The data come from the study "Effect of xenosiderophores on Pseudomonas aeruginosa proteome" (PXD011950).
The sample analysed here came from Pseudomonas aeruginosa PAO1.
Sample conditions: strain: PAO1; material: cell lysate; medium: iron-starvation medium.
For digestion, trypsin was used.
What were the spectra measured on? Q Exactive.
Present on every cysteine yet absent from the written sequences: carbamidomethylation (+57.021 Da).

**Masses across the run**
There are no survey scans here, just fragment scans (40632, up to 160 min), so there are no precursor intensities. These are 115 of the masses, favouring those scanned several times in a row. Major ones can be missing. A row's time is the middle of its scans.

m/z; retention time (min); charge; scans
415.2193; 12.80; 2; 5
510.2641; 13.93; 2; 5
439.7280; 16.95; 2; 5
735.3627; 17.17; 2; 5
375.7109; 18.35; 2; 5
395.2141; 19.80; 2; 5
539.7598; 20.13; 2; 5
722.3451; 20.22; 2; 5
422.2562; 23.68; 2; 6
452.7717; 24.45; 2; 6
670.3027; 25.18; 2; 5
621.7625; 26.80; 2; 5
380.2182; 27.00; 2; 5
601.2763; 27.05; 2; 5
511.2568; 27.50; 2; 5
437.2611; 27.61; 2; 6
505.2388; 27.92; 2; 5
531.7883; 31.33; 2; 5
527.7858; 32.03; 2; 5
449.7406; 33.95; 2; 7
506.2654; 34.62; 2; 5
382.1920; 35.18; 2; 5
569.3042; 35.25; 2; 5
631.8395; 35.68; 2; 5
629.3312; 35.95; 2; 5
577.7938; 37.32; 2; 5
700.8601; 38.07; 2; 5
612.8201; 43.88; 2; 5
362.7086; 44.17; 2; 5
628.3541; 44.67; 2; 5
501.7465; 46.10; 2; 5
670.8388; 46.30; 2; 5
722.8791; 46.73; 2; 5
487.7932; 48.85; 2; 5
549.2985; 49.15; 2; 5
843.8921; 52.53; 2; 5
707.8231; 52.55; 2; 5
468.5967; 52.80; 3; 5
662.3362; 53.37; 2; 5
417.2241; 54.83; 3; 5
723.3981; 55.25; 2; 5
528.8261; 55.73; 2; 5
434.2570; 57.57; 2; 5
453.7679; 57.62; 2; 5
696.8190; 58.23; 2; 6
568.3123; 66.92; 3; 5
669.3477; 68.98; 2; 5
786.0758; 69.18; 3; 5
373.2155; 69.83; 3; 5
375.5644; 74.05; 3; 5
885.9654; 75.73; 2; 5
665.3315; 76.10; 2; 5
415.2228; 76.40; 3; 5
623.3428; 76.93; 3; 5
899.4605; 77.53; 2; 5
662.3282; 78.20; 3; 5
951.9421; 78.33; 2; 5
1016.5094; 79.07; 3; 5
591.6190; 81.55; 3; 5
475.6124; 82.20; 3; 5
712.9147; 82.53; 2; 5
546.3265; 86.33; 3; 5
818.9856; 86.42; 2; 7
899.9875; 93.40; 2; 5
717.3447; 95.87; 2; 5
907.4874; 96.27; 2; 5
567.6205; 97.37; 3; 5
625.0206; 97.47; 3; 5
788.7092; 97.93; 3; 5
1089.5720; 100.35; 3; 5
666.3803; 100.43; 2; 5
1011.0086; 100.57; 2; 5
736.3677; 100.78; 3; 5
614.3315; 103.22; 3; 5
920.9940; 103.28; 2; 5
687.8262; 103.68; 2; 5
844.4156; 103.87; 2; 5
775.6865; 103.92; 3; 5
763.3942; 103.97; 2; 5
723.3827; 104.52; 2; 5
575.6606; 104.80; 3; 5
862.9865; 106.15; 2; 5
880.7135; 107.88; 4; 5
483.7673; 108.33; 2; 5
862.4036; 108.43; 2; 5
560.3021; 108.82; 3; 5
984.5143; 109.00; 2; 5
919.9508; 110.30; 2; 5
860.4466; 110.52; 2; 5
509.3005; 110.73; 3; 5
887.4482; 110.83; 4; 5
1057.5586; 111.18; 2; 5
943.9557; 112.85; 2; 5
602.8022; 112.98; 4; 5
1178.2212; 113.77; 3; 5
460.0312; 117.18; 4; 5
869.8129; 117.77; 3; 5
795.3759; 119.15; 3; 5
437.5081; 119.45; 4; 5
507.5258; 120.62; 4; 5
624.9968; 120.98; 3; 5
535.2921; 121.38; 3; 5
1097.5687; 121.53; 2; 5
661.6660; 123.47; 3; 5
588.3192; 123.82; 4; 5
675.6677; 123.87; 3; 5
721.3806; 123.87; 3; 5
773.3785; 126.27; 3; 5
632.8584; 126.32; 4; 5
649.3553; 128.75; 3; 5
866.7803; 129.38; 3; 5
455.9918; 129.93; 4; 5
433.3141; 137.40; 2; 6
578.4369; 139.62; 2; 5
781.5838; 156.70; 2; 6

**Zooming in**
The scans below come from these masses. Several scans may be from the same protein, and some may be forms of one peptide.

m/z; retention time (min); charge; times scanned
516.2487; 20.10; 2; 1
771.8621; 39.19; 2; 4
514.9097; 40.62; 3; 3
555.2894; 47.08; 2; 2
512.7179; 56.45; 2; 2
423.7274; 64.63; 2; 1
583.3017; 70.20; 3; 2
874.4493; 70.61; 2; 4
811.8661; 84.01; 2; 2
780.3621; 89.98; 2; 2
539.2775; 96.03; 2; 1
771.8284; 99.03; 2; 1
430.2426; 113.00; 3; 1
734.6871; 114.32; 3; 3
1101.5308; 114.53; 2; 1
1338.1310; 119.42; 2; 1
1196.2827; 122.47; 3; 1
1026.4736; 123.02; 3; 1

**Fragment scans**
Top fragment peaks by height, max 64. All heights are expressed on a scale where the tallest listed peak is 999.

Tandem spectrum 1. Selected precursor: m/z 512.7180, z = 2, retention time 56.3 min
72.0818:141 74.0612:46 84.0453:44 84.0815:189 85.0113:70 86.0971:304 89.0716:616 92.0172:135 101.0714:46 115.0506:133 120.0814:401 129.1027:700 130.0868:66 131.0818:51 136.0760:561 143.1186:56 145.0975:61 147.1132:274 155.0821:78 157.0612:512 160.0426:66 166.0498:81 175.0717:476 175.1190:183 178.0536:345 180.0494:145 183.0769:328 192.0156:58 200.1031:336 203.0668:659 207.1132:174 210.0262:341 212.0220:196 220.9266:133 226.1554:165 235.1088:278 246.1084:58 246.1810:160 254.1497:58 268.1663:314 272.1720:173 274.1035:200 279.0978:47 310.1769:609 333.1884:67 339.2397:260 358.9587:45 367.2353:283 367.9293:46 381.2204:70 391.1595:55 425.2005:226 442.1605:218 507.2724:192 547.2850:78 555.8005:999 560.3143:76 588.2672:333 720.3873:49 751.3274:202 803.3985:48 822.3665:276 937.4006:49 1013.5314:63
Peptide matches: {"SDAYYDYK": "99%"}
From: Metal-pseudopaline receptor CntO (fiuA, Q9I648)
Assignments:
| m/z | ion |
|---|---|
| 129.1027 | y1-18 |
| 203.0668 | b2 |
| 310.1769 | y2 |
| 136.0760 | immonium Y |
| 175.0717 | a2 |
| 588.2672 | y4 |
| 822.3665 | y6 |
| 147.1132 | y1 |
| 425.2005 | y3 |
| 442.1605 | internal YYD |
| 751.3274 | y5 |
| 274.1035 | b3 |
| 84.0815 | immonium K-17 |
| 130.0868 | y1-17 |
| 246.1084 | a3 |
| 937.4006 | y7 |

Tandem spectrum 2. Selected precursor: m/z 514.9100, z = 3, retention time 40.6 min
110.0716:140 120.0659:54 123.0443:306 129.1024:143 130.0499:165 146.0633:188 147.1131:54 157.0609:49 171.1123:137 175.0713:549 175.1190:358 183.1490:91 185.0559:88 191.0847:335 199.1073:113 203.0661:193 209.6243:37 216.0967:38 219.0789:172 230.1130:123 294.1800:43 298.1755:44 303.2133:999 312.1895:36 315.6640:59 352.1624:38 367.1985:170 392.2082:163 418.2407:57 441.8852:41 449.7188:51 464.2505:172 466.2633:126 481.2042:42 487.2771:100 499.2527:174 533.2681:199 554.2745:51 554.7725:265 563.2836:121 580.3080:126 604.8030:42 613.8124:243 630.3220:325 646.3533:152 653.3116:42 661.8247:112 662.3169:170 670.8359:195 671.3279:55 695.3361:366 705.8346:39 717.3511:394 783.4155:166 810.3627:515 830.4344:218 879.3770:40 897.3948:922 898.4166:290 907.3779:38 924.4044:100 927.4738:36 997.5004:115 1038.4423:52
Peptide matches: {"DSNTQVDHIDDKR": "99%"}
From: Metal-pseudopaline receptor CntO (fiuA, Q9I648)
Assignments:
| m/z | ion |
|---|---|
| 303.2133 | y2 |
| 175.0713 | a2 |
| 175.1190 | y1 |
| 554.7725 | y9-17^2 |
| 613.8124 | y10^2 |
| 533.2681 | y4 |
| 670.8359 | y11^2 |
| 203.0661 | b2 |
| 499.2527 | y8^2 |
| 662.3169 | y11-17^2 |
| 783.4155 | y6 |
| 392.2082 | y6^2 |
| 646.3533 | y5 |
| 110.0716 | immonium H |
| 230.1130 | internal TQ |
| 563.2836 | y9^2 |
| 997.5004 | y8 |
| 661.8247 | y11-18^2 |
| 185.0559 | b2-18 |
| 418.2407 | y3 |
| 449.7188 | y7^2 |
| 554.2745 | y9-18^2 |
| 481.2042 | internal DHID |
| 604.8030 | y10-18^2 |
| 705.8346 | y12-17^2 |
| 216.0967 | internal NT |
| 352.1624 | internal VDH |
| 209.6243 | y3^2 |

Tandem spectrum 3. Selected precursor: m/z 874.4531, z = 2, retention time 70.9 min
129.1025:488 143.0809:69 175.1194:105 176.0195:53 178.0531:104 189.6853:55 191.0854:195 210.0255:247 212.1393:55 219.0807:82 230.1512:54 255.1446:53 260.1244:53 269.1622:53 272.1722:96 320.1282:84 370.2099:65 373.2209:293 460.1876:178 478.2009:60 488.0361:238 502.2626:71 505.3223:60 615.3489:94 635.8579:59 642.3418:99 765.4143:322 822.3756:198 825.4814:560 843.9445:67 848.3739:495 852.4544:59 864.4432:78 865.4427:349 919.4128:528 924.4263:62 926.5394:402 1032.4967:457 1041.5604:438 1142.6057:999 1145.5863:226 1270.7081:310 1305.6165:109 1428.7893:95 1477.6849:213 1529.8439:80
Peptide matches: {"SMTGTKTDTPILETPR": "99%"}
From: Metal-pseudopaline receptor CntO (fiuA, Q9I648)
Assignments:
| m/z | ion |
|---|---|
| 1142.6057 | y10 |
| 825.4814 | y7 |
| 1041.5604 | y9 |
| 926.5394 | y8 |
| 865.4427 | p-18^2 |
| 765.4143 | y14^2 |
| 1270.7081 | y11 |
| 373.2209 | y3 |
| 822.3756 | b8 |
| 191.0854 | a2 |
| 460.1876 | b5-18 |
| 175.1194 | y1 |
| 272.1722 | y2 |
| 1428.7893 | y13 |
| 615.3489 | y5 |
| 320.1282 | b3 |
| 219.0807 | b2 |
| 1529.8439 | y14 |
| 502.2626 | y4 |
| 478.2009 | b5 |
| 635.8579 | y11^2 |
| 212.1393 | internal TK-18 |
| 230.1512 | internal TK |
| 255.1446 | y2-17 |
| 260.1244 | internal TGT |

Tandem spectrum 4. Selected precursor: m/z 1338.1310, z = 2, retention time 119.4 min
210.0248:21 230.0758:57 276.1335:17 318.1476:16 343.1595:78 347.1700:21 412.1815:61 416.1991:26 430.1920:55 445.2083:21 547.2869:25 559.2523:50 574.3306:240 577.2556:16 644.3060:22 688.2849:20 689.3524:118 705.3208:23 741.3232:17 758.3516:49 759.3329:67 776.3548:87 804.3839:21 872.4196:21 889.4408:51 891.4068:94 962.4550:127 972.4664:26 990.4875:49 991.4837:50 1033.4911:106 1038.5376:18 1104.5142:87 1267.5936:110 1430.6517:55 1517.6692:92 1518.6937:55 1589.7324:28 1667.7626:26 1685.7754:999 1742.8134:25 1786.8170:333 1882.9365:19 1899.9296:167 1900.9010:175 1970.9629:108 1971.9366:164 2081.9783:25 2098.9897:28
Peptide matches: {"NDLSFQALTPASYYAAASDDGTLQR": "99%"}
From: Metal-pseudopaline receptor CntO (fiuA, Q9I648)
Assignments:
| m/z | ion |
|---|---|
| 1685.7754 | y16 |
| 1786.8170 | y17 |
| 574.3306 | y5 |
| 1899.9296 | y18 |
| 962.4550 | y9 |
| 689.3524 | y6 |
| 1267.5936 | y12 |
| 1970.9629 | y19 |
| 1033.4911 | y10 |
| 891.4068 | y8 |
| 1517.6692 | y14 |
| 1104.5142 | y11 |
| 776.3548 | b7 |
| 343.1595 | b3 |
| 759.3329 | y14^2 |
| 412.1815 | b4-18 |
| 230.0758 | b2 |
| 1430.6517 | y13 |
| 430.1920 | b4 |
| 889.4408 | b8 |
| 559.2523 | b5-18 |
| 991.4837 | b9 M+1 |
| 990.4875 | b9 |
| 758.3516 | b7-18 |
| 2098.9897 | y20 |
| 1667.7626 | y16-18 |
| 972.4664 | b9-18 |
| 2081.9783 | y20-17 |
| 705.3208 | b6 |
| 347.1700 | internal FQA |
| 872.4196 | b8-17 |
| 804.3839 | y7 |
| 688.2849 | b6-17 |
| 276.1335 | internal FQ |
| 577.2556 | b5 |

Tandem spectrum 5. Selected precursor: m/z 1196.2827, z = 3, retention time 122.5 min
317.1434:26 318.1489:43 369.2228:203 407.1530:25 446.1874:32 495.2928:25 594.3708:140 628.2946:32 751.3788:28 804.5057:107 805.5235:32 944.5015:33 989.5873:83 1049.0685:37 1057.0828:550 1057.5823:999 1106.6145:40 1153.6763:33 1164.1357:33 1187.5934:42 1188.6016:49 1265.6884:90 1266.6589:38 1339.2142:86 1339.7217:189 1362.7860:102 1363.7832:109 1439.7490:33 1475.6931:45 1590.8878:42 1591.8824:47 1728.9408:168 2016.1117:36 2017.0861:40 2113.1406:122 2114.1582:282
Peptide matches: {"TTNEYTSIFGFNVPPTNINNPIYGQPIPKPPR": "90%"}
From: Metal-pseudopaline receptor CntO (fiuA, Q9I648)
Assignments:
| m/z | ion |
|---|---|
| 1057.5823 | y19^2 M+1 |
| 1057.0828 | y19^2 |
| 2114.1582 | y19 M+1 |
| 369.2228 | y3 |
| 1339.7217 | y24^2 M+1 |
| 594.3708 | y5 |
| 2113.1406 | y19 |
| 1363.7832 | y12 M+1 |
| 804.5057 | y7 |
| 1362.7860 | y12 |
| 1265.6884 | y23^2 |
| 1339.2142 | y24^2 |
| 989.5873 | y9 |
| 1591.8824 | y14 M+1 |
| 1590.8878 | y14 |
| 1106.6145 | y20^2 |
| 2016.1117 | y18 |
| 446.1874 | b4 |
| 317.1434 | b3 |
| 407.1530 | internal NEY |
| 495.2928 | y9^2 |

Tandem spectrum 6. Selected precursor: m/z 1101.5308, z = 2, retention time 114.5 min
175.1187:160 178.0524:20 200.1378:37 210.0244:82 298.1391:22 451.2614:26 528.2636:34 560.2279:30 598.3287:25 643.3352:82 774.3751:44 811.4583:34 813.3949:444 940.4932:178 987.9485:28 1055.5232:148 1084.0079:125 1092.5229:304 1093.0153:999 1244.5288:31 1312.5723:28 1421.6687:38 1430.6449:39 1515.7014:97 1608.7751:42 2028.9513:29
Peptide matches: {"QVSFDSTGPLDDEGRFLYR": "45%", "QVSFDSTGPIDDEGRFLYR": "45%"}
Mass alone cannot separate the I and L versions.
From: Metal-pseudopaline receptor CntO (fiuA, Q9I648)
Assignments, assuming the first:
| m/z | ion |
|---|---|
| 1093.0153 | p-17^2 |
| 813.3949 | y14^2 |
| 1092.5229 | p-18^2 |
| 940.4932 | y7 |
| 175.1187 | y1 |
| 1055.5232 | y8 |
| 1608.7751 | y14-17 |
| 200.1378 | a2 |
| 811.4583 | y6 |
| 1244.5288 | b12-18 |
| 560.2279 | b5-17 |
| 987.9485 | y17^2 |
| 451.2614 | y3 |
| 598.3287 | y4 |
| 298.1391 | b3-17 |

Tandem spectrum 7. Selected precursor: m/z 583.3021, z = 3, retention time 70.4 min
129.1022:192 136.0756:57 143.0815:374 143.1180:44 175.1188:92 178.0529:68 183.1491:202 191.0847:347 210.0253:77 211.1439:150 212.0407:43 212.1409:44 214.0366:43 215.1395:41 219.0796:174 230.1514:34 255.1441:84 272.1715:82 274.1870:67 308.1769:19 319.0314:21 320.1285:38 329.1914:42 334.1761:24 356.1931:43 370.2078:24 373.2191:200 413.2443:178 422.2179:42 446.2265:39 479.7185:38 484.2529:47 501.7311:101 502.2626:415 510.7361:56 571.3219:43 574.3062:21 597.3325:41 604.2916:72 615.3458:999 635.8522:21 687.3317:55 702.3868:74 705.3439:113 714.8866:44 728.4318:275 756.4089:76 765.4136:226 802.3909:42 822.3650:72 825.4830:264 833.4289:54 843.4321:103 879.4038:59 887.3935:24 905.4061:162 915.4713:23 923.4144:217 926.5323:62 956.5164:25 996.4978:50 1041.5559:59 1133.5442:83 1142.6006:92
Same neutral mass as scan 3, at another charge. The peaks in common include that scan's y4, y5, y7, y8, y9, y10, y11^2 and y14^2.
Peptide matches: {"SMTGTKTDTPILETPR": "99%"}
From: Metal-pseudopaline receptor CntO (fiuA, Q9I648)
Assignments:
| m/z | ion |
|---|---|
| 615.3458 | y5 |
| 502.2626 | y4 |
| 191.0847 | a2 |
| 728.4318 | y6 |
| 825.4830 | y7 |
| 765.4136 | y14^2 |
| 923.4144 | b9 |
| 183.1491 | internal PI-28 |
| 373.2191 | y3 |
| 413.2443 | y7^2 |
| 219.0796 | b2 |
| 905.4061 | b9-18 |
| 211.1439 | internal PI |
| 501.7311 | b10-18^2 |
| 175.1188 | y1 |
| 1142.6006 | y10 |
| 255.1441 | y2-17 |
| 1133.5442 | b11 |
| 272.1715 | y2 |
| 756.4089 | y14-18^2 |
| 822.3650 | b8 |
| 926.5323 | y8 |
| 1041.5559 | y9 |
| 510.7361 | b10^2 |
| 484.2529 | y4-18 |
| 714.8866 | y13^2 |
| 212.1409 | internal TK-18 |
| 356.1931 | y3-17 |
| 597.3325 | y5-18 |
| 446.2265 | internal TKTD |
| 320.1285 | b3 |
| 230.1514 | internal TK |
| 635.8522 | y11^2 |
| 308.1769 | y5^2 |

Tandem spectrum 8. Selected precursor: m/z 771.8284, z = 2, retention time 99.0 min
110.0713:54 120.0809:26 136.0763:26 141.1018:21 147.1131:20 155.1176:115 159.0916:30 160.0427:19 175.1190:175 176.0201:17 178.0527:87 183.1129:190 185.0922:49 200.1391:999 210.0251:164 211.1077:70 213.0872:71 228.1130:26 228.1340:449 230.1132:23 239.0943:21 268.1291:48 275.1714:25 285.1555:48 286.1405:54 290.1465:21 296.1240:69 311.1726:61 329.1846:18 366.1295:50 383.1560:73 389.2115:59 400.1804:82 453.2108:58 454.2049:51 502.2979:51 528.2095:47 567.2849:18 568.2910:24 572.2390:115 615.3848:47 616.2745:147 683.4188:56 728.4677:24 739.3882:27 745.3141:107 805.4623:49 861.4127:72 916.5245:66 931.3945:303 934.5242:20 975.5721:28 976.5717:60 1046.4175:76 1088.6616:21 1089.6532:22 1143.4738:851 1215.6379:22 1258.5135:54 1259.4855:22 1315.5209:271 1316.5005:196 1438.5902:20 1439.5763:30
Peptide matches: {"NLGDPDWEYYDR": "99%"}
From: Metal-pseudopaline receptor CntO (fiuA, Q9I648)
Assignments:
| m/z | ion |
|---|---|
| 200.1391 | a2 |
| 1143.4738 | y8 |
| 228.1340 | b2 |
| 931.3945 | y6 |
| 1315.5209 | y10 |
| 175.1190 | y1 |
| 616.2745 | y4 |
| 572.2390 | y8^2 |
| 745.3141 | y5 |
| 400.1804 | b4 |
| 1046.4175 | y7 |
| 383.1560 | b4-17 |
| 213.0872 | internal DP |
| 211.1077 | b2-17 |
| 453.2108 | y3 |
| 286.1405 | internal LGD |
| 1258.5135 | y9 |
| 185.0922 | internal DP-28 |
| 268.1291 | b3-17 |
| 285.1555 | b3 |
| 528.2095 | internal PDWE |
| 159.0916 | immonium W |
| 136.0763 | immonium Y |
| 290.1465 | y2 |
Looks chimeric with: NLTANNGMLLLNAGK, 2+, precursor 772.42. Ions: y1 147.1131, y3 275.1714, b3 329.1846, y4 389.2115, y5 502.2979, y6 615.3848, y7 728.4677, y9 916.5245

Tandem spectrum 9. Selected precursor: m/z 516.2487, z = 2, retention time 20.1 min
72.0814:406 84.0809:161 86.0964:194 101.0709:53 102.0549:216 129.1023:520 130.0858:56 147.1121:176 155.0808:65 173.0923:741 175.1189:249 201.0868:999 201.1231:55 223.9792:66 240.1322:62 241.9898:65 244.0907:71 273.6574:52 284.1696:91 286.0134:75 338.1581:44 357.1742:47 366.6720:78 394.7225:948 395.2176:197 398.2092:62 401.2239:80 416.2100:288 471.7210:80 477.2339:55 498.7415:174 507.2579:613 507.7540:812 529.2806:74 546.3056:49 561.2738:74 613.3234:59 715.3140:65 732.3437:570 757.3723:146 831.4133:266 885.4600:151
Peptide matches: {"AEVGNYNHK": "99%"}
From: Metal-pseudopaline receptor CntO (fiuA, Q9I648)
Assignments:
| m/z | ion |
|---|---|
| 201.0868 | b2 |
| 173.0923 | a2 |
| 732.3437 | y6 |
| 129.1023 | y1-18 |
| 72.0814 | immonium V |
| 416.2100 | y7^2 |
| 831.4133 | y7 |
| 102.0549 | immonium E |
| 147.1121 | y1 |
| 84.0809 | immonium K-17 |
| 284.1696 | y2 |
| 471.7210 | y8-18^2 |
| 366.6720 | y6^2 |
| 561.2738 | y4 |
| 715.3140 | y6-17 |
| 398.2092 | y3 |
| 130.0858 | y1-17 |
| 357.1742 | b4 |
| 338.1581 | y5^2 |

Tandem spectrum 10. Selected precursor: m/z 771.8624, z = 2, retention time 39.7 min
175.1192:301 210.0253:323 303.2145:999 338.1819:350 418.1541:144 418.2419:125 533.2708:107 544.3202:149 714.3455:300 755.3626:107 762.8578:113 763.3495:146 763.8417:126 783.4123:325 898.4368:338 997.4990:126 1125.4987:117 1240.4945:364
Same neutral mass as scan 2, at another charge. Recurring here: scan 2's y1, y2, y3, y4, y6 and y8.
Peptide matches: {"DSNTQVDHIDDKR": "99%"}
From: Metal-pseudopaline receptor CntO (fiuA, Q9I648)
Assignments:
| m/z | ion |
|---|---|
| 303.2145 | y2 |
| 1240.4945 | b11 |
| 898.4368 | y7 |
| 783.4123 | y6 |
| 175.1192 | y1 |
| 714.3455 | y12^2 |
| 763.3495 | p-17^2 |
| 418.1541 | b4 |
| 997.4990 | y8 |
| 418.2419 | y3 |
| 1125.4987 | b10 |
| 762.8578 | p-18^2 |
| 533.2708 | y4 |

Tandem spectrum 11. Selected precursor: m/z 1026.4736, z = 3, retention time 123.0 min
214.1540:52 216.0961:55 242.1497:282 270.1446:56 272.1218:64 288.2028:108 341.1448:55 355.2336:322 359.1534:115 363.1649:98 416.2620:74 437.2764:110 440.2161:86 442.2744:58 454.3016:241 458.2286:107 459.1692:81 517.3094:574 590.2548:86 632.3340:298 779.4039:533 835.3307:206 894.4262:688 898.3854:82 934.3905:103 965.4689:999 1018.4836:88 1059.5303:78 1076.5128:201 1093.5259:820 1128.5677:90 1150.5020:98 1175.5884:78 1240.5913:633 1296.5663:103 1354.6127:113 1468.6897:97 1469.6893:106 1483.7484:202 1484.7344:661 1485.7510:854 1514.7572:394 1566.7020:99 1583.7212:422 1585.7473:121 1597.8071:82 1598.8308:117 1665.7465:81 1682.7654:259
Peptide matches: {"TSTSVDEDVSQFVVDNNFQADFDTGALR": "99%"}
From: Metal-pseudopaline receptor CntO (fiuA, Q9I648)
Assignments:
| m/z | ion |
|---|---|
| 965.4689 | y9 |
| 1093.5259 | y10 |
| 894.4262 | y8 |
| 1240.5913 | y11 |
| 517.3094 | y5 |
| 779.4039 | y7 |
| 1583.7212 | y14 |
| 632.3340 | y6 |
| 242.1497 | internal GAL |
| 1682.7654 | y15 |
| 835.3307 | b8 |
| 1076.5128 | y10-17 |
| 359.1534 | b4-18 |
| 288.2028 | y2 |
| 458.2286 | b5-18 |
| 1469.6893 | y13 M+1 |
| 934.3905 | b9 |
| 1296.5663 | b12 |
| 1566.7020 | y14-17 |
| 363.1649 | internal SQF |
| 1468.6897 | y13 |
| 459.1692 | internal VDED |
| 1665.7465 | y15-17 |
| 416.2620 | y4 |
| 272.1218 | b3-18 |
| 216.0961 | internal SQ |

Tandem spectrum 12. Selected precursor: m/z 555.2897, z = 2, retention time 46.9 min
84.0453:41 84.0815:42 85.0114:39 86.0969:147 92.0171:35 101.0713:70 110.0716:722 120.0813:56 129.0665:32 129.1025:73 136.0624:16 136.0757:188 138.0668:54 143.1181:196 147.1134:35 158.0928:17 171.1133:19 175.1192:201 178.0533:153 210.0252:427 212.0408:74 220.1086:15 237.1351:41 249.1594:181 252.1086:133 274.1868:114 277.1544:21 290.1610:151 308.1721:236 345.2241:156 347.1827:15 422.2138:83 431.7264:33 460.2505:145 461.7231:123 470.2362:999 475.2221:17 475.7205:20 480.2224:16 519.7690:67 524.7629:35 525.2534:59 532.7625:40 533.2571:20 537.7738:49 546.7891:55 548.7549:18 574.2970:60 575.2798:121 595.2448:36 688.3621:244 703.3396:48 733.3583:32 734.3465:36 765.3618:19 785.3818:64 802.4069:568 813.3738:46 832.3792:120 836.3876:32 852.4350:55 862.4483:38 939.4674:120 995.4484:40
Peptide matches: {"AVHNLDDAVR": "99%"}
From: Metal-pseudopaline receptor CntO (fiuA, Q9I648)
Assignments:
| m/z | ion |
|---|---|
| 470.2362 | y8^2 |
| 110.0716 | immonium H |
| 802.4069 | y7 |
| 688.3621 | y6 |
| 308.1721 | b3 |
| 175.1192 | y1 |
| 143.1181 | a2 |
| 345.2241 | y3 |
| 290.1610 | b3-18 |
| 86.0969 | immonium L/I |
| 460.2505 | y4 |
| 252.1086 | internal HN |
| 461.7231 | y8-17^2 |
| 575.2798 | y5 |
| 939.4674 | y8 |
| 274.1868 | y2 |
| 422.2138 | b4 |
| 519.7690 | y9^2 |
| 785.3818 | y7-17 |
| 237.1351 | internal VH |
| 836.3876 | b8 |
| 171.1133 | b2 |
| 765.3618 | b7 |
| 158.0928 | y1-17 |
| 480.2224 | internal HNLD |

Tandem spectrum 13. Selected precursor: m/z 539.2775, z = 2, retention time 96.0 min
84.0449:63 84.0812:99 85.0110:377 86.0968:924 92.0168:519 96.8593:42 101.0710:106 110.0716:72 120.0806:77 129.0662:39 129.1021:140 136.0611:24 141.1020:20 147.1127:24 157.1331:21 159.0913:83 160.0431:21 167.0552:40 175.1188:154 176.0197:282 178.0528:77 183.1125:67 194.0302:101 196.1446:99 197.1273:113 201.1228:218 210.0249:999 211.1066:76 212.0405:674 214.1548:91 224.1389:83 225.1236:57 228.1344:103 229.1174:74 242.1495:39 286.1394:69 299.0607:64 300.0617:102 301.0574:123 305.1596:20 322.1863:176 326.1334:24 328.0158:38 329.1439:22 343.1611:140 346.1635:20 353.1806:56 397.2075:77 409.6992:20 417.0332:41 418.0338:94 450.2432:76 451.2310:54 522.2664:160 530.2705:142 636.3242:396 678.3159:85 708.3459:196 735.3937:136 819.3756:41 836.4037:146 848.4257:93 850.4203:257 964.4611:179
Peptide matches: {"INDVWQFR": "99%"}
From: Metal-pseudopaline receptor CntO (fiuA, Q9I648)
Assignments:
| m/z | ion |
|---|---|
| 86.0968 | immonium L/I |
| 636.3242 | y4 |
| 850.4203 | y6 |
| 964.4611 | y7 |
| 322.1863 | y2 |
| 175.1188 | y1 |
| 530.2705 | p-18^2 |
| 343.1611 | b3 |
| 735.3937 | y5 |
| 101.0710 | immonium Q |
| 228.1344 | b2 |
| 159.0913 | immonium W |
| 120.0806 | immonium F |
| 211.1066 | b2-17 |
| 450.2432 | y3 |
| 84.0449 | immonium Q-17 |
| 326.1334 | b3-17 |
| 329.1439 | internal NDV |
| 305.1596 | y2-17 |

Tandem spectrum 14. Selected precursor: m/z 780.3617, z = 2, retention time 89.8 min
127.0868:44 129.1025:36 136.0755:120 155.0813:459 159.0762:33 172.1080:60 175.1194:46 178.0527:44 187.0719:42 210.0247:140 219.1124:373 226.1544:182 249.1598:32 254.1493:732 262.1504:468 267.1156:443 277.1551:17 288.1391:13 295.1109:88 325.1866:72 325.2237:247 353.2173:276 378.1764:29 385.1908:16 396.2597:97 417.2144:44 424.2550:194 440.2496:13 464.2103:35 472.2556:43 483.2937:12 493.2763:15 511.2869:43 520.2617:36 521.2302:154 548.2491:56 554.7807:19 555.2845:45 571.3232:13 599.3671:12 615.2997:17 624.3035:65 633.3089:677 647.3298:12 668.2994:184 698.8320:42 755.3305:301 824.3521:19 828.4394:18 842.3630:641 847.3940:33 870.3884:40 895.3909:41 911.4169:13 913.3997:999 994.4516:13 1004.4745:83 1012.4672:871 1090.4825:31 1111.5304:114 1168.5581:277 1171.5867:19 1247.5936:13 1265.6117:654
Peptide matches: {"YMPGVVASSFGSDSR": "99%"}
From: Metal-pseudopaline receptor CntO (fiuA, Q9I648)
Assignments:
| m/z | ion |
|---|---|
| 913.3997 | y9 |
| 1012.4672 | y10 |
| 254.1493 | internal PGV |
| 633.3089 | y13^2 |
| 1265.6117 | y13 |
| 842.3630 | y8 |
| 262.1504 | y2 |
| 155.0813 | internal PG |
| 267.1156 | a2 |
| 755.3305 | y7 |
| 1168.5581 | y12 |
| 353.2173 | internal PGVV |
| 424.2550 | internal PGVVA |
| 668.2994 | y6 |
| 521.2302 | y5 |
| 136.0755 | immonium Y |
| 1111.5304 | y11 |
| 295.1109 | b2 |
| 624.3035 | y13-18^2 |
| 548.2491 | b5 |
| 175.1194 | y1 |
| 127.0868 | internal PG-28 |
| 511.2869 | internal PGVVAS |
| 698.8320 | y14^2 |
| 895.3909 | y9-18 |
| 520.2617 | a5 |
| 464.2103 | y4 |
| 159.0762 | internal AS |
| 824.3521 | y8-18 |
| 385.1908 | internal MPGV |
| 994.4516 | y10-18 |
| 1247.5936 | y13-18 |

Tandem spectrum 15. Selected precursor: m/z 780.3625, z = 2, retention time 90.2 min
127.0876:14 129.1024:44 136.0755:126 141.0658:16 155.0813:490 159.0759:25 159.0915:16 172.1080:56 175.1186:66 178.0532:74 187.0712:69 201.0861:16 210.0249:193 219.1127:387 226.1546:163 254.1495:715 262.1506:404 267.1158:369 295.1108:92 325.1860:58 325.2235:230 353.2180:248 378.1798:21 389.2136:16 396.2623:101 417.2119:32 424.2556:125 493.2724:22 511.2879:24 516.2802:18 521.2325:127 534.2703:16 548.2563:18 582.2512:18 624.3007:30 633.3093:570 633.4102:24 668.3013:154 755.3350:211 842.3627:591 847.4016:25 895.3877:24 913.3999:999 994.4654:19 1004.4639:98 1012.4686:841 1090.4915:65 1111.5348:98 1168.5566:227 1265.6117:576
The same precursor as scan 14 and at about the same time. The peaks in common include scan 14's y7, y8, y9, y10, y11, y12, y13 and y13^2.
Peptide matches: {"YMPGVVASSFGSDSR": "99%"}
From: Metal-pseudopaline receptor CntO (fiuA, Q9I648)
Assignments:
| m/z | ion |
|---|---|
| 913.3999 | y9 |
| 1012.4686 | y10 |
| 254.1495 | internal PGV |
| 842.3627 | y8 |
| 1265.6117 | y13 |
| 633.3093 | y13^2 |
| 155.0813 | internal PG |
| 262.1506 | y2 |
| 267.1158 | a2 |
| 353.2180 | internal PGVV |
| 1168.5566 | y12 |
| 755.3350 | y7 |
| 668.3013 | y6 |
| 521.2325 | y5 |
| 136.0755 | immonium Y |
| 424.2556 | internal PGVVA |
| 1111.5348 | y11 |
| 295.1108 | b2 |
| 175.1186 | y1 |
| 624.3007 | y13-18^2 |
| 159.0759 | internal AS |
| 895.3877 | y9-18 |
| 511.2879 | internal PGVVAS |
| 994.4654 | y10-18 |
| 548.2563 | b5 |
| 141.0658 | internal AS-18 |
| 127.0876 | internal PG-28 |

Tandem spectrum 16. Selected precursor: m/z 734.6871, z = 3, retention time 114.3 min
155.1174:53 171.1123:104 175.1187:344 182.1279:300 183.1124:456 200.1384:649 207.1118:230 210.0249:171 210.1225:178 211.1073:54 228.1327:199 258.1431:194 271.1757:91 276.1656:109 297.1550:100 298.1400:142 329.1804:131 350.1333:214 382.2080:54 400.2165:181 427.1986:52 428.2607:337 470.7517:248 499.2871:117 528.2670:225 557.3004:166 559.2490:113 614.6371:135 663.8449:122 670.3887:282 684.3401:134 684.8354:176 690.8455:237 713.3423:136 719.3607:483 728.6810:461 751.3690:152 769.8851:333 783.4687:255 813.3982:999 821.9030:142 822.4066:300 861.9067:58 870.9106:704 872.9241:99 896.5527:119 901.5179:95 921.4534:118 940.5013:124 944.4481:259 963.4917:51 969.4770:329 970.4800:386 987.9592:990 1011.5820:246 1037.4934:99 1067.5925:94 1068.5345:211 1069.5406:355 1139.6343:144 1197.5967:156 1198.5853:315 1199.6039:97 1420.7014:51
Peptide matches: {"QVSFDSTGPLDDEGRFLYR": "50%", "QVSFDSTGPIDDEGRFLYR": "50%"}
Mass alone cannot separate the I and L versions.
From: Metal-pseudopaline receptor CntO (fiuA, Q9I648)
Assignments, assuming the first:
| m/z | ion |
|---|---|
| 813.3982 | y14^2 |
| 987.9592 | y17^2 |
| 870.9106 | y15^2 |
| 200.1384 | a2 |
| 719.3607 | y12^2 |
| 728.6810 | p-18^3 |
| 175.1187 | y1 |
| 769.8851 | y13^2 |
| 944.4481 | y16^2 |
| 470.7517 | y7^2 |
| 690.8455 | y11^2 |
| 528.2670 | y8^2 |
| 350.1333 | internal SFD |
| 228.1327 | b2 |
| 210.1225 | b2-18 |
| 298.1400 | b3-17 |
| 940.5013 | y7 |
| 559.2490 | b5-18 |
| 297.1550 | b3-18 |
| 1037.4934 | y18^2 |
| 861.9067 | y15-18^2 |
| 211.1073 | b2-17 |
| 1420.7014 | y12-17 |

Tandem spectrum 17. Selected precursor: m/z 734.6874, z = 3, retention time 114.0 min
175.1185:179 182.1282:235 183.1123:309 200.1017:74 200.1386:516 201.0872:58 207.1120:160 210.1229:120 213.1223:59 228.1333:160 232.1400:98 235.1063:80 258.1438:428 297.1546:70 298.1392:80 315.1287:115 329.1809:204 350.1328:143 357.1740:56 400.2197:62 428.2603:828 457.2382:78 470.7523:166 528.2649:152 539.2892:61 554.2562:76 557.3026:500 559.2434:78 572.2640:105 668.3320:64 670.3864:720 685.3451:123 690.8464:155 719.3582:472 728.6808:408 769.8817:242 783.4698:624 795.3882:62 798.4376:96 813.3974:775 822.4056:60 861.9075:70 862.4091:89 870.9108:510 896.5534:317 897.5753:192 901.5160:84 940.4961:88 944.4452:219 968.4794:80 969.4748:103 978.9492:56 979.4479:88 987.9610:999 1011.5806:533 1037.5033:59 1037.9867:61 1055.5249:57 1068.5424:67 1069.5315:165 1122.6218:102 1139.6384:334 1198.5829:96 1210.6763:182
Peptide matches: {"QVSFDSTGPLDDEGRFLYR": "50%", "QVSFDSTGPIDDEGRFLYR": "50%"}
Mass alone cannot separate the I and L versions.
From: Metal-pseudopaline receptor CntO (fiuA, Q9I648)
Assignments, assuming the first:
| m/z | ion |
|---|---|
| 987.9610 | y17^2 |
| 813.3974 | y14^2 |
| 200.1386 | a2 |
| 870.9108 | y15^2 |
| 719.3582 | y12^2 |
| 728.6808 | p-18^3 |
| 769.8817 | y13^2 |
| 944.4452 | y16^2 |
| 175.1185 | y1 |
| 470.7523 | y7^2 |
| 228.1333 | b2 |
| 207.1120 | internal SF-28 |
| 690.8464 | y11^2 |
| 528.2649 | y8^2 |
| 350.1328 | internal SFD |
| 210.1229 | b2-18 |
| 862.4091 | y15-18^2 M+1 |
| 940.4961 | y7 |
| 979.4479 | y17-17^2 |
| 298.1392 | b3-17 |
| 235.1063 | internal SF |
| 861.9075 | y15-18^2 |
| 297.1546 | b3-18 |
| 1037.5033 | y18^2 |
| 1055.5249 | y8 |
| 978.9492 | y17-18^2 |

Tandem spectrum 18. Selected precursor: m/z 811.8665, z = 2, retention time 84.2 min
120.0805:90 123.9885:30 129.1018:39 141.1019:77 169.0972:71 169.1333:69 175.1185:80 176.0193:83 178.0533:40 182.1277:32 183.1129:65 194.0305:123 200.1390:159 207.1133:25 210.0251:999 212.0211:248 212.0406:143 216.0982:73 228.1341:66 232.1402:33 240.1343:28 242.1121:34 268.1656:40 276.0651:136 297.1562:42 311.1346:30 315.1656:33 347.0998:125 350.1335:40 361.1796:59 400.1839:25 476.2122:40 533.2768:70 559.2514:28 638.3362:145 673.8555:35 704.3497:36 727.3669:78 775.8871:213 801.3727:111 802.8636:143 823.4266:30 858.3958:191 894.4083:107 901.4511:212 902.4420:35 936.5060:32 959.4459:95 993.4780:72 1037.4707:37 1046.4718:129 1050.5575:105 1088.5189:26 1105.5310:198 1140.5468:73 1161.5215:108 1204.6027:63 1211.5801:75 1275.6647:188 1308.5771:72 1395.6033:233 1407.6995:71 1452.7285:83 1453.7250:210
Peptide matches: {"QVSFDSTGPLDDEGR": "50%", "QVSFDSTGPIDDEGR": "50%"}
Mass alone cannot separate the I and L versions.
From: Metal-pseudopaline receptor CntO (fiuA, Q9I648)
Assignments, assuming the first:
| m/z | ion |
|---|---|
| 1395.6033 | y13 |
| 858.3958 | y8 |
| 200.1390 | a2 |
| 802.8636 | p-18^2 |
| 1046.4718 | y10 |
| 801.3727 | y7 |
| 959.4459 | y9 |
| 120.0805 | immonium F |
| 175.1185 | y1 |
| 1308.5771 | y12 |
| 228.1341 | b2 |
| 361.1796 | y3 |
| 297.1562 | b3-18 |
| 350.1335 | internal SFD |
| 268.1656 | internal GPL |
| 476.2122 | y4 |
| 232.1402 | y2 |
| 315.1656 | b3 |
| 559.2514 | b5-18 |

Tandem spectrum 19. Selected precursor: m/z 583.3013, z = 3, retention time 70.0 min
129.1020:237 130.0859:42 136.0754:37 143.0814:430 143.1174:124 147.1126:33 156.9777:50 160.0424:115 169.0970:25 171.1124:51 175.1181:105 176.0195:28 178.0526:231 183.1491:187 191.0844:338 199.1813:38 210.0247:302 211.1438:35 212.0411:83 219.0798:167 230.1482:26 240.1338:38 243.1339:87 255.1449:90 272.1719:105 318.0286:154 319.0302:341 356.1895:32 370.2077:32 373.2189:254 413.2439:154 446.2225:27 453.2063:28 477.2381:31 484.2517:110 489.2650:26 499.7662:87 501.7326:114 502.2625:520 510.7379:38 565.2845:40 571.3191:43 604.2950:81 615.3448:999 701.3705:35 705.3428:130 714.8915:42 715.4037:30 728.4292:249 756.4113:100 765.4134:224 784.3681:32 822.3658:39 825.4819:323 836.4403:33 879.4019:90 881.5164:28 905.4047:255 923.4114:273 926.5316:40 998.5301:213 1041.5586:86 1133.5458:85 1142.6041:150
The same precursor as scan 7 and at about the same time. The peaks in common include that scan's y6, y7, y7^2, y8, y9, y10, y13^2 and y14^2.
Peptide matches: {"SMTGTKTDTPILETPR": "99%"}
From: Metal-pseudopaline receptor CntO (fiuA, Q9I648)
Assignments:
| m/z | ion |
|---|---|
| 615.3448 | y5 |
| 502.2625 | y4 |
| 191.0844 | a2 |
| 825.4819 | y7 |
| 923.4114 | b9 |
| 905.4047 | b9-18 |
| 373.2189 | y3 |
| 728.4292 | y6 |
| 765.4134 | y14^2 |
| 183.1491 | internal PI-28 |
| 219.0798 | b2 |
| 413.2439 | y7^2 |
| 1142.6041 | y10 |
| 501.7326 | b10-18^2 |
| 484.2517 | y4-18 |
| 272.1719 | y2 |
| 175.1181 | y1 |
| 756.4113 | y14-18^2 |
| 255.1449 | y2-17 |
| 243.1339 | internal LE |
| 1041.5586 | y9 |
| 1133.5458 | b11 |
| 714.8915 | y13^2 |
| 926.5316 | y8 |
| 822.3658 | b8 |
| 510.7379 | b10^2 |
| 211.1438 | internal PI |
| 356.1895 | y3-17 |
| 453.2063 | b9-18^2 |
| 446.2225 | internal TKTD |
| 230.1482 | internal TK |

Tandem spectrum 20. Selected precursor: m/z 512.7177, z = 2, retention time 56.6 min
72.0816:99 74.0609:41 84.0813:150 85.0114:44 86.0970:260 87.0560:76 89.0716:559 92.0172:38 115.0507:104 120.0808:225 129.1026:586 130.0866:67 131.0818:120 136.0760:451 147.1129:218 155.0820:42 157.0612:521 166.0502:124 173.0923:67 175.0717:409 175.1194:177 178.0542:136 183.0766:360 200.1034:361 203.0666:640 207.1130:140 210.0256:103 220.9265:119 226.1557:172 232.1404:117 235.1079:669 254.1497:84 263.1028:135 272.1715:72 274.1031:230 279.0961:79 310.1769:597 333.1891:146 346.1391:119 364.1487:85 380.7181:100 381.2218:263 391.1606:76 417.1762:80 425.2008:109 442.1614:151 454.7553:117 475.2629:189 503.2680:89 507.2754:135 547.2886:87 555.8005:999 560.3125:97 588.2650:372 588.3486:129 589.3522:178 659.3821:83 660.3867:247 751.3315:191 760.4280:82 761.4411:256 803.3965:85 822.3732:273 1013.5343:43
Same precursor as scan 1 and at about the same time. Recurring here: that scan's b2, b3, y1, y2, y3, y4, y5 and y6.
Peptide matches: {"SDAYYDYK": "99%"}
From: Metal-pseudopaline receptor CntO (fiuA, Q9I648)
Assignments:
| m/z | ion |
|---|---|
| 203.0666 | b2 |
| 310.1769 | y2 |
| 129.1026 | y1-18 |
| 136.0760 | immonium Y |
| 175.0717 | a2 |
| 588.2650 | y4 |
| 822.3732 | y6 |
| 274.1031 | b3 |
| 147.1129 | y1 |
| 751.3315 | y5 |
| 442.1614 | internal YYD |
| 84.0813 | immonium K-17 |
| 425.2008 | y3 |
| 130.0866 | y1-17 |
Looks chimeric with: DFTALKDRG, 2+, precursor 511.77. Ions: y2 232.1404, b2 263.1028, b3 364.1487, y4 475.2629, y5 588.3486, y6 659.3821, y7 760.4280

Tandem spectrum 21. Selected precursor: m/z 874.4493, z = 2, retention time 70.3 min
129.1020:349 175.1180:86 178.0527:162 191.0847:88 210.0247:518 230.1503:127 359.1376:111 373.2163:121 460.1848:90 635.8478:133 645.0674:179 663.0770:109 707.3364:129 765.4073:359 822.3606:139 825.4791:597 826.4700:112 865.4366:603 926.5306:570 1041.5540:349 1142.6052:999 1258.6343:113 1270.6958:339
The same neutral mass as scan 7, at another charge and at about the same time. Recurring here: that scan's y1, y3, y7, y8, y9, y10, y11^2 and y14^2.
Peptide matches: {"SMTGTKTDTPILETPR": "99%"}
From: Metal-pseudopaline receptor CntO (fiuA, Q9I648)
Assignments:
| m/z | ion |
|---|---|
| 1142.6052 | y10 |
| 865.4366 | p-18^2 |
| 825.4791 | y7 |
| 926.5306 | y8 |
| 765.4073 | y14^2 |
| 1041.5540 | y9 |
| 1270.6958 | y11 |
| 822.3606 | b8 |
| 635.8478 | y11^2 |
| 707.3364 | b7 |
| 230.1503 | internal TK |
| 373.2163 | y3 |
| 359.1376 | b4-18 |
| 460.1848 | b5-18 |
| 191.0847 | a2 |
| 175.1180 | y1 |

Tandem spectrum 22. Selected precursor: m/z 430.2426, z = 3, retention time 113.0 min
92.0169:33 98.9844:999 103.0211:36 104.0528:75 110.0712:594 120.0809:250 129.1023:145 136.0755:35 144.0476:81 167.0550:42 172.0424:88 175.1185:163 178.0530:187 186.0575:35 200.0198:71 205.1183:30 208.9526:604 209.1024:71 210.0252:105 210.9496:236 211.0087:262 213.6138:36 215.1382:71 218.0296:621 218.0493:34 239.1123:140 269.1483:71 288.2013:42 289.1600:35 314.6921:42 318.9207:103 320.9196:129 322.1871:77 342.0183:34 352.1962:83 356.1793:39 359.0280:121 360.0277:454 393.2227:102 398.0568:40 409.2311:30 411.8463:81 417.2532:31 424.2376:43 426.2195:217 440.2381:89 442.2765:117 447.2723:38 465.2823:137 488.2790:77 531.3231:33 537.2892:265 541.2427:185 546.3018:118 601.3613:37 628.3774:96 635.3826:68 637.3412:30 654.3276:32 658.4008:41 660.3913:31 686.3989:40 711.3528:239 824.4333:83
Peptide matches: {"HTLLLGLDHNR": "50%", "HTLLLGIDHNR": "50%"}
Mass alone cannot separate the I and L versions.
From: Metal-pseudopaline receptor CntO (fiuA, Q9I648)
Assignments, assuming the first:
| m/z | ion |
|---|---|
| 110.0712 | immonium H |
| 711.3528 | y6 |
| 426.2195 | y3 |
| 541.2427 | y4 |
| 175.1185 | y1 |
| 239.1123 | b2 |
| 465.2823 | b4 |
| 824.4333 | y7 |
| 352.1962 | b3 |
| 635.3826 | b6 |
| 424.2376 | p-18^3 |
| 356.1793 | y6^2 |
| 447.2723 | b4-18 |
| 213.6138 | y3^2 |
| 289.1600 | y2 |
| 654.3276 | y5 |

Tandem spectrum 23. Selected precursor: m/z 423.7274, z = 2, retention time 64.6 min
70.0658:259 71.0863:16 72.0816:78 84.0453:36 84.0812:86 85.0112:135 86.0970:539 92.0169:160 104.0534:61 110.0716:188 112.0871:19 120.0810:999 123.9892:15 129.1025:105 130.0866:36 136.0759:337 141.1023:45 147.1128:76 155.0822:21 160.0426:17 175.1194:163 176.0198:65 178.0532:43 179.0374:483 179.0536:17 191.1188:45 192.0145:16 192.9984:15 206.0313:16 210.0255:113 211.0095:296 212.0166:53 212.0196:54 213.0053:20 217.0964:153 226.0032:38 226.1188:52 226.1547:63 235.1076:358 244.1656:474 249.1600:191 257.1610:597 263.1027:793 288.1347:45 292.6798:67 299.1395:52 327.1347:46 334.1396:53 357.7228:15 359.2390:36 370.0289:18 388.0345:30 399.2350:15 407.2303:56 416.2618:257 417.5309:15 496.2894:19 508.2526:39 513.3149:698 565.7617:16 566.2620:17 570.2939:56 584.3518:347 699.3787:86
Peptide matches: {"FDAPGALR": "99%"}
From: Metal-pseudopaline receptor CntO (fiuA, Q9I648)
Assignments:
| m/z | ion |
|---|---|
| 120.0810 | immonium F |
| 263.1027 | b2 |
| 513.3149 | y5 |
| 257.1610 | y5^2 |
| 86.0970 | immonium L/I |
| 235.1076 | a2 |
| 584.3518 | y6 |
| 70.0658 | immonium P |
| 416.2618 | y4 |
| 175.1194 | y1 |
| 699.3787 | y7 |
| 292.6798 | y6^2 |
| 334.1396 | b3 |
| 226.1188 | internal APG |
| 359.2390 | y3 |
| 155.0822 | internal PG |
| 112.0871 | immonium R-17 |
| 496.2894 | y5-17 |
| 399.2350 | y4-17 |

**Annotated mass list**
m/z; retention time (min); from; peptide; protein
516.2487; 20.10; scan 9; AEVGNYNHK; fiuA
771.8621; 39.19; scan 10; DSNTQVDHIDDKR; fiuA
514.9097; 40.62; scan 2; DSNTQVDHIDDKR; fiuA
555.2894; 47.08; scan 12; AVHNLDDAVR; fiuA
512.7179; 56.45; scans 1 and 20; SDAYYDYK; fiuA
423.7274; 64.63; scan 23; FDAPGALR; fiuA
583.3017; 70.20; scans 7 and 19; SMTGTKTDTPILETPR; fiuA
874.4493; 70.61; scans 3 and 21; SMTGTKTDTPILETPR; fiuA
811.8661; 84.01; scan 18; QVSFDSTGPLDDEGR (I or L uncertain); fiuA
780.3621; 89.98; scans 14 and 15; YMPGVVASSFGSDSR; fiuA
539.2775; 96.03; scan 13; INDVWQFR; fiuA
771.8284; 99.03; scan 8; NLGDPDWEYYDR; fiuA
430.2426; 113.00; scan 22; HTLLLGLDHNR (I or L uncertain); fiuA
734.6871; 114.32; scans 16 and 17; QVSFDSTGPLDDEGRFLYR (I or L uncertain); fiuA
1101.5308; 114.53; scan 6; QVSFDSTGPLDDEGRFLYR (I or L uncertain); fiuA
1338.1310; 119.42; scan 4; NDLSFQALTPASYYAAASDDGTLQR; fiuA
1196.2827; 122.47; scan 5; TTNEYTSIFGFNVPPTNINNPIYGQPIPKPPR; fiuA
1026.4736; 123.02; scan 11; TSTSVDEDVSQFVVDNNFQADFDTGALR; fiuA

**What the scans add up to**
- Scans 1, 2, 3, 4, 5, 6, 7, 8, 9, 10, 11, 12, 13, 14, 15, 16, 17, 18, 19, 20, 21, 22 and 23: 15 peptides of Metal-pseudopaline receptor CntO (fiuA, Q9I648). These scans cover residues 78-85, 139-154, 168-192, 267-294, 301-313, 367-378, 391-398 and 406-509 of its 802 residues.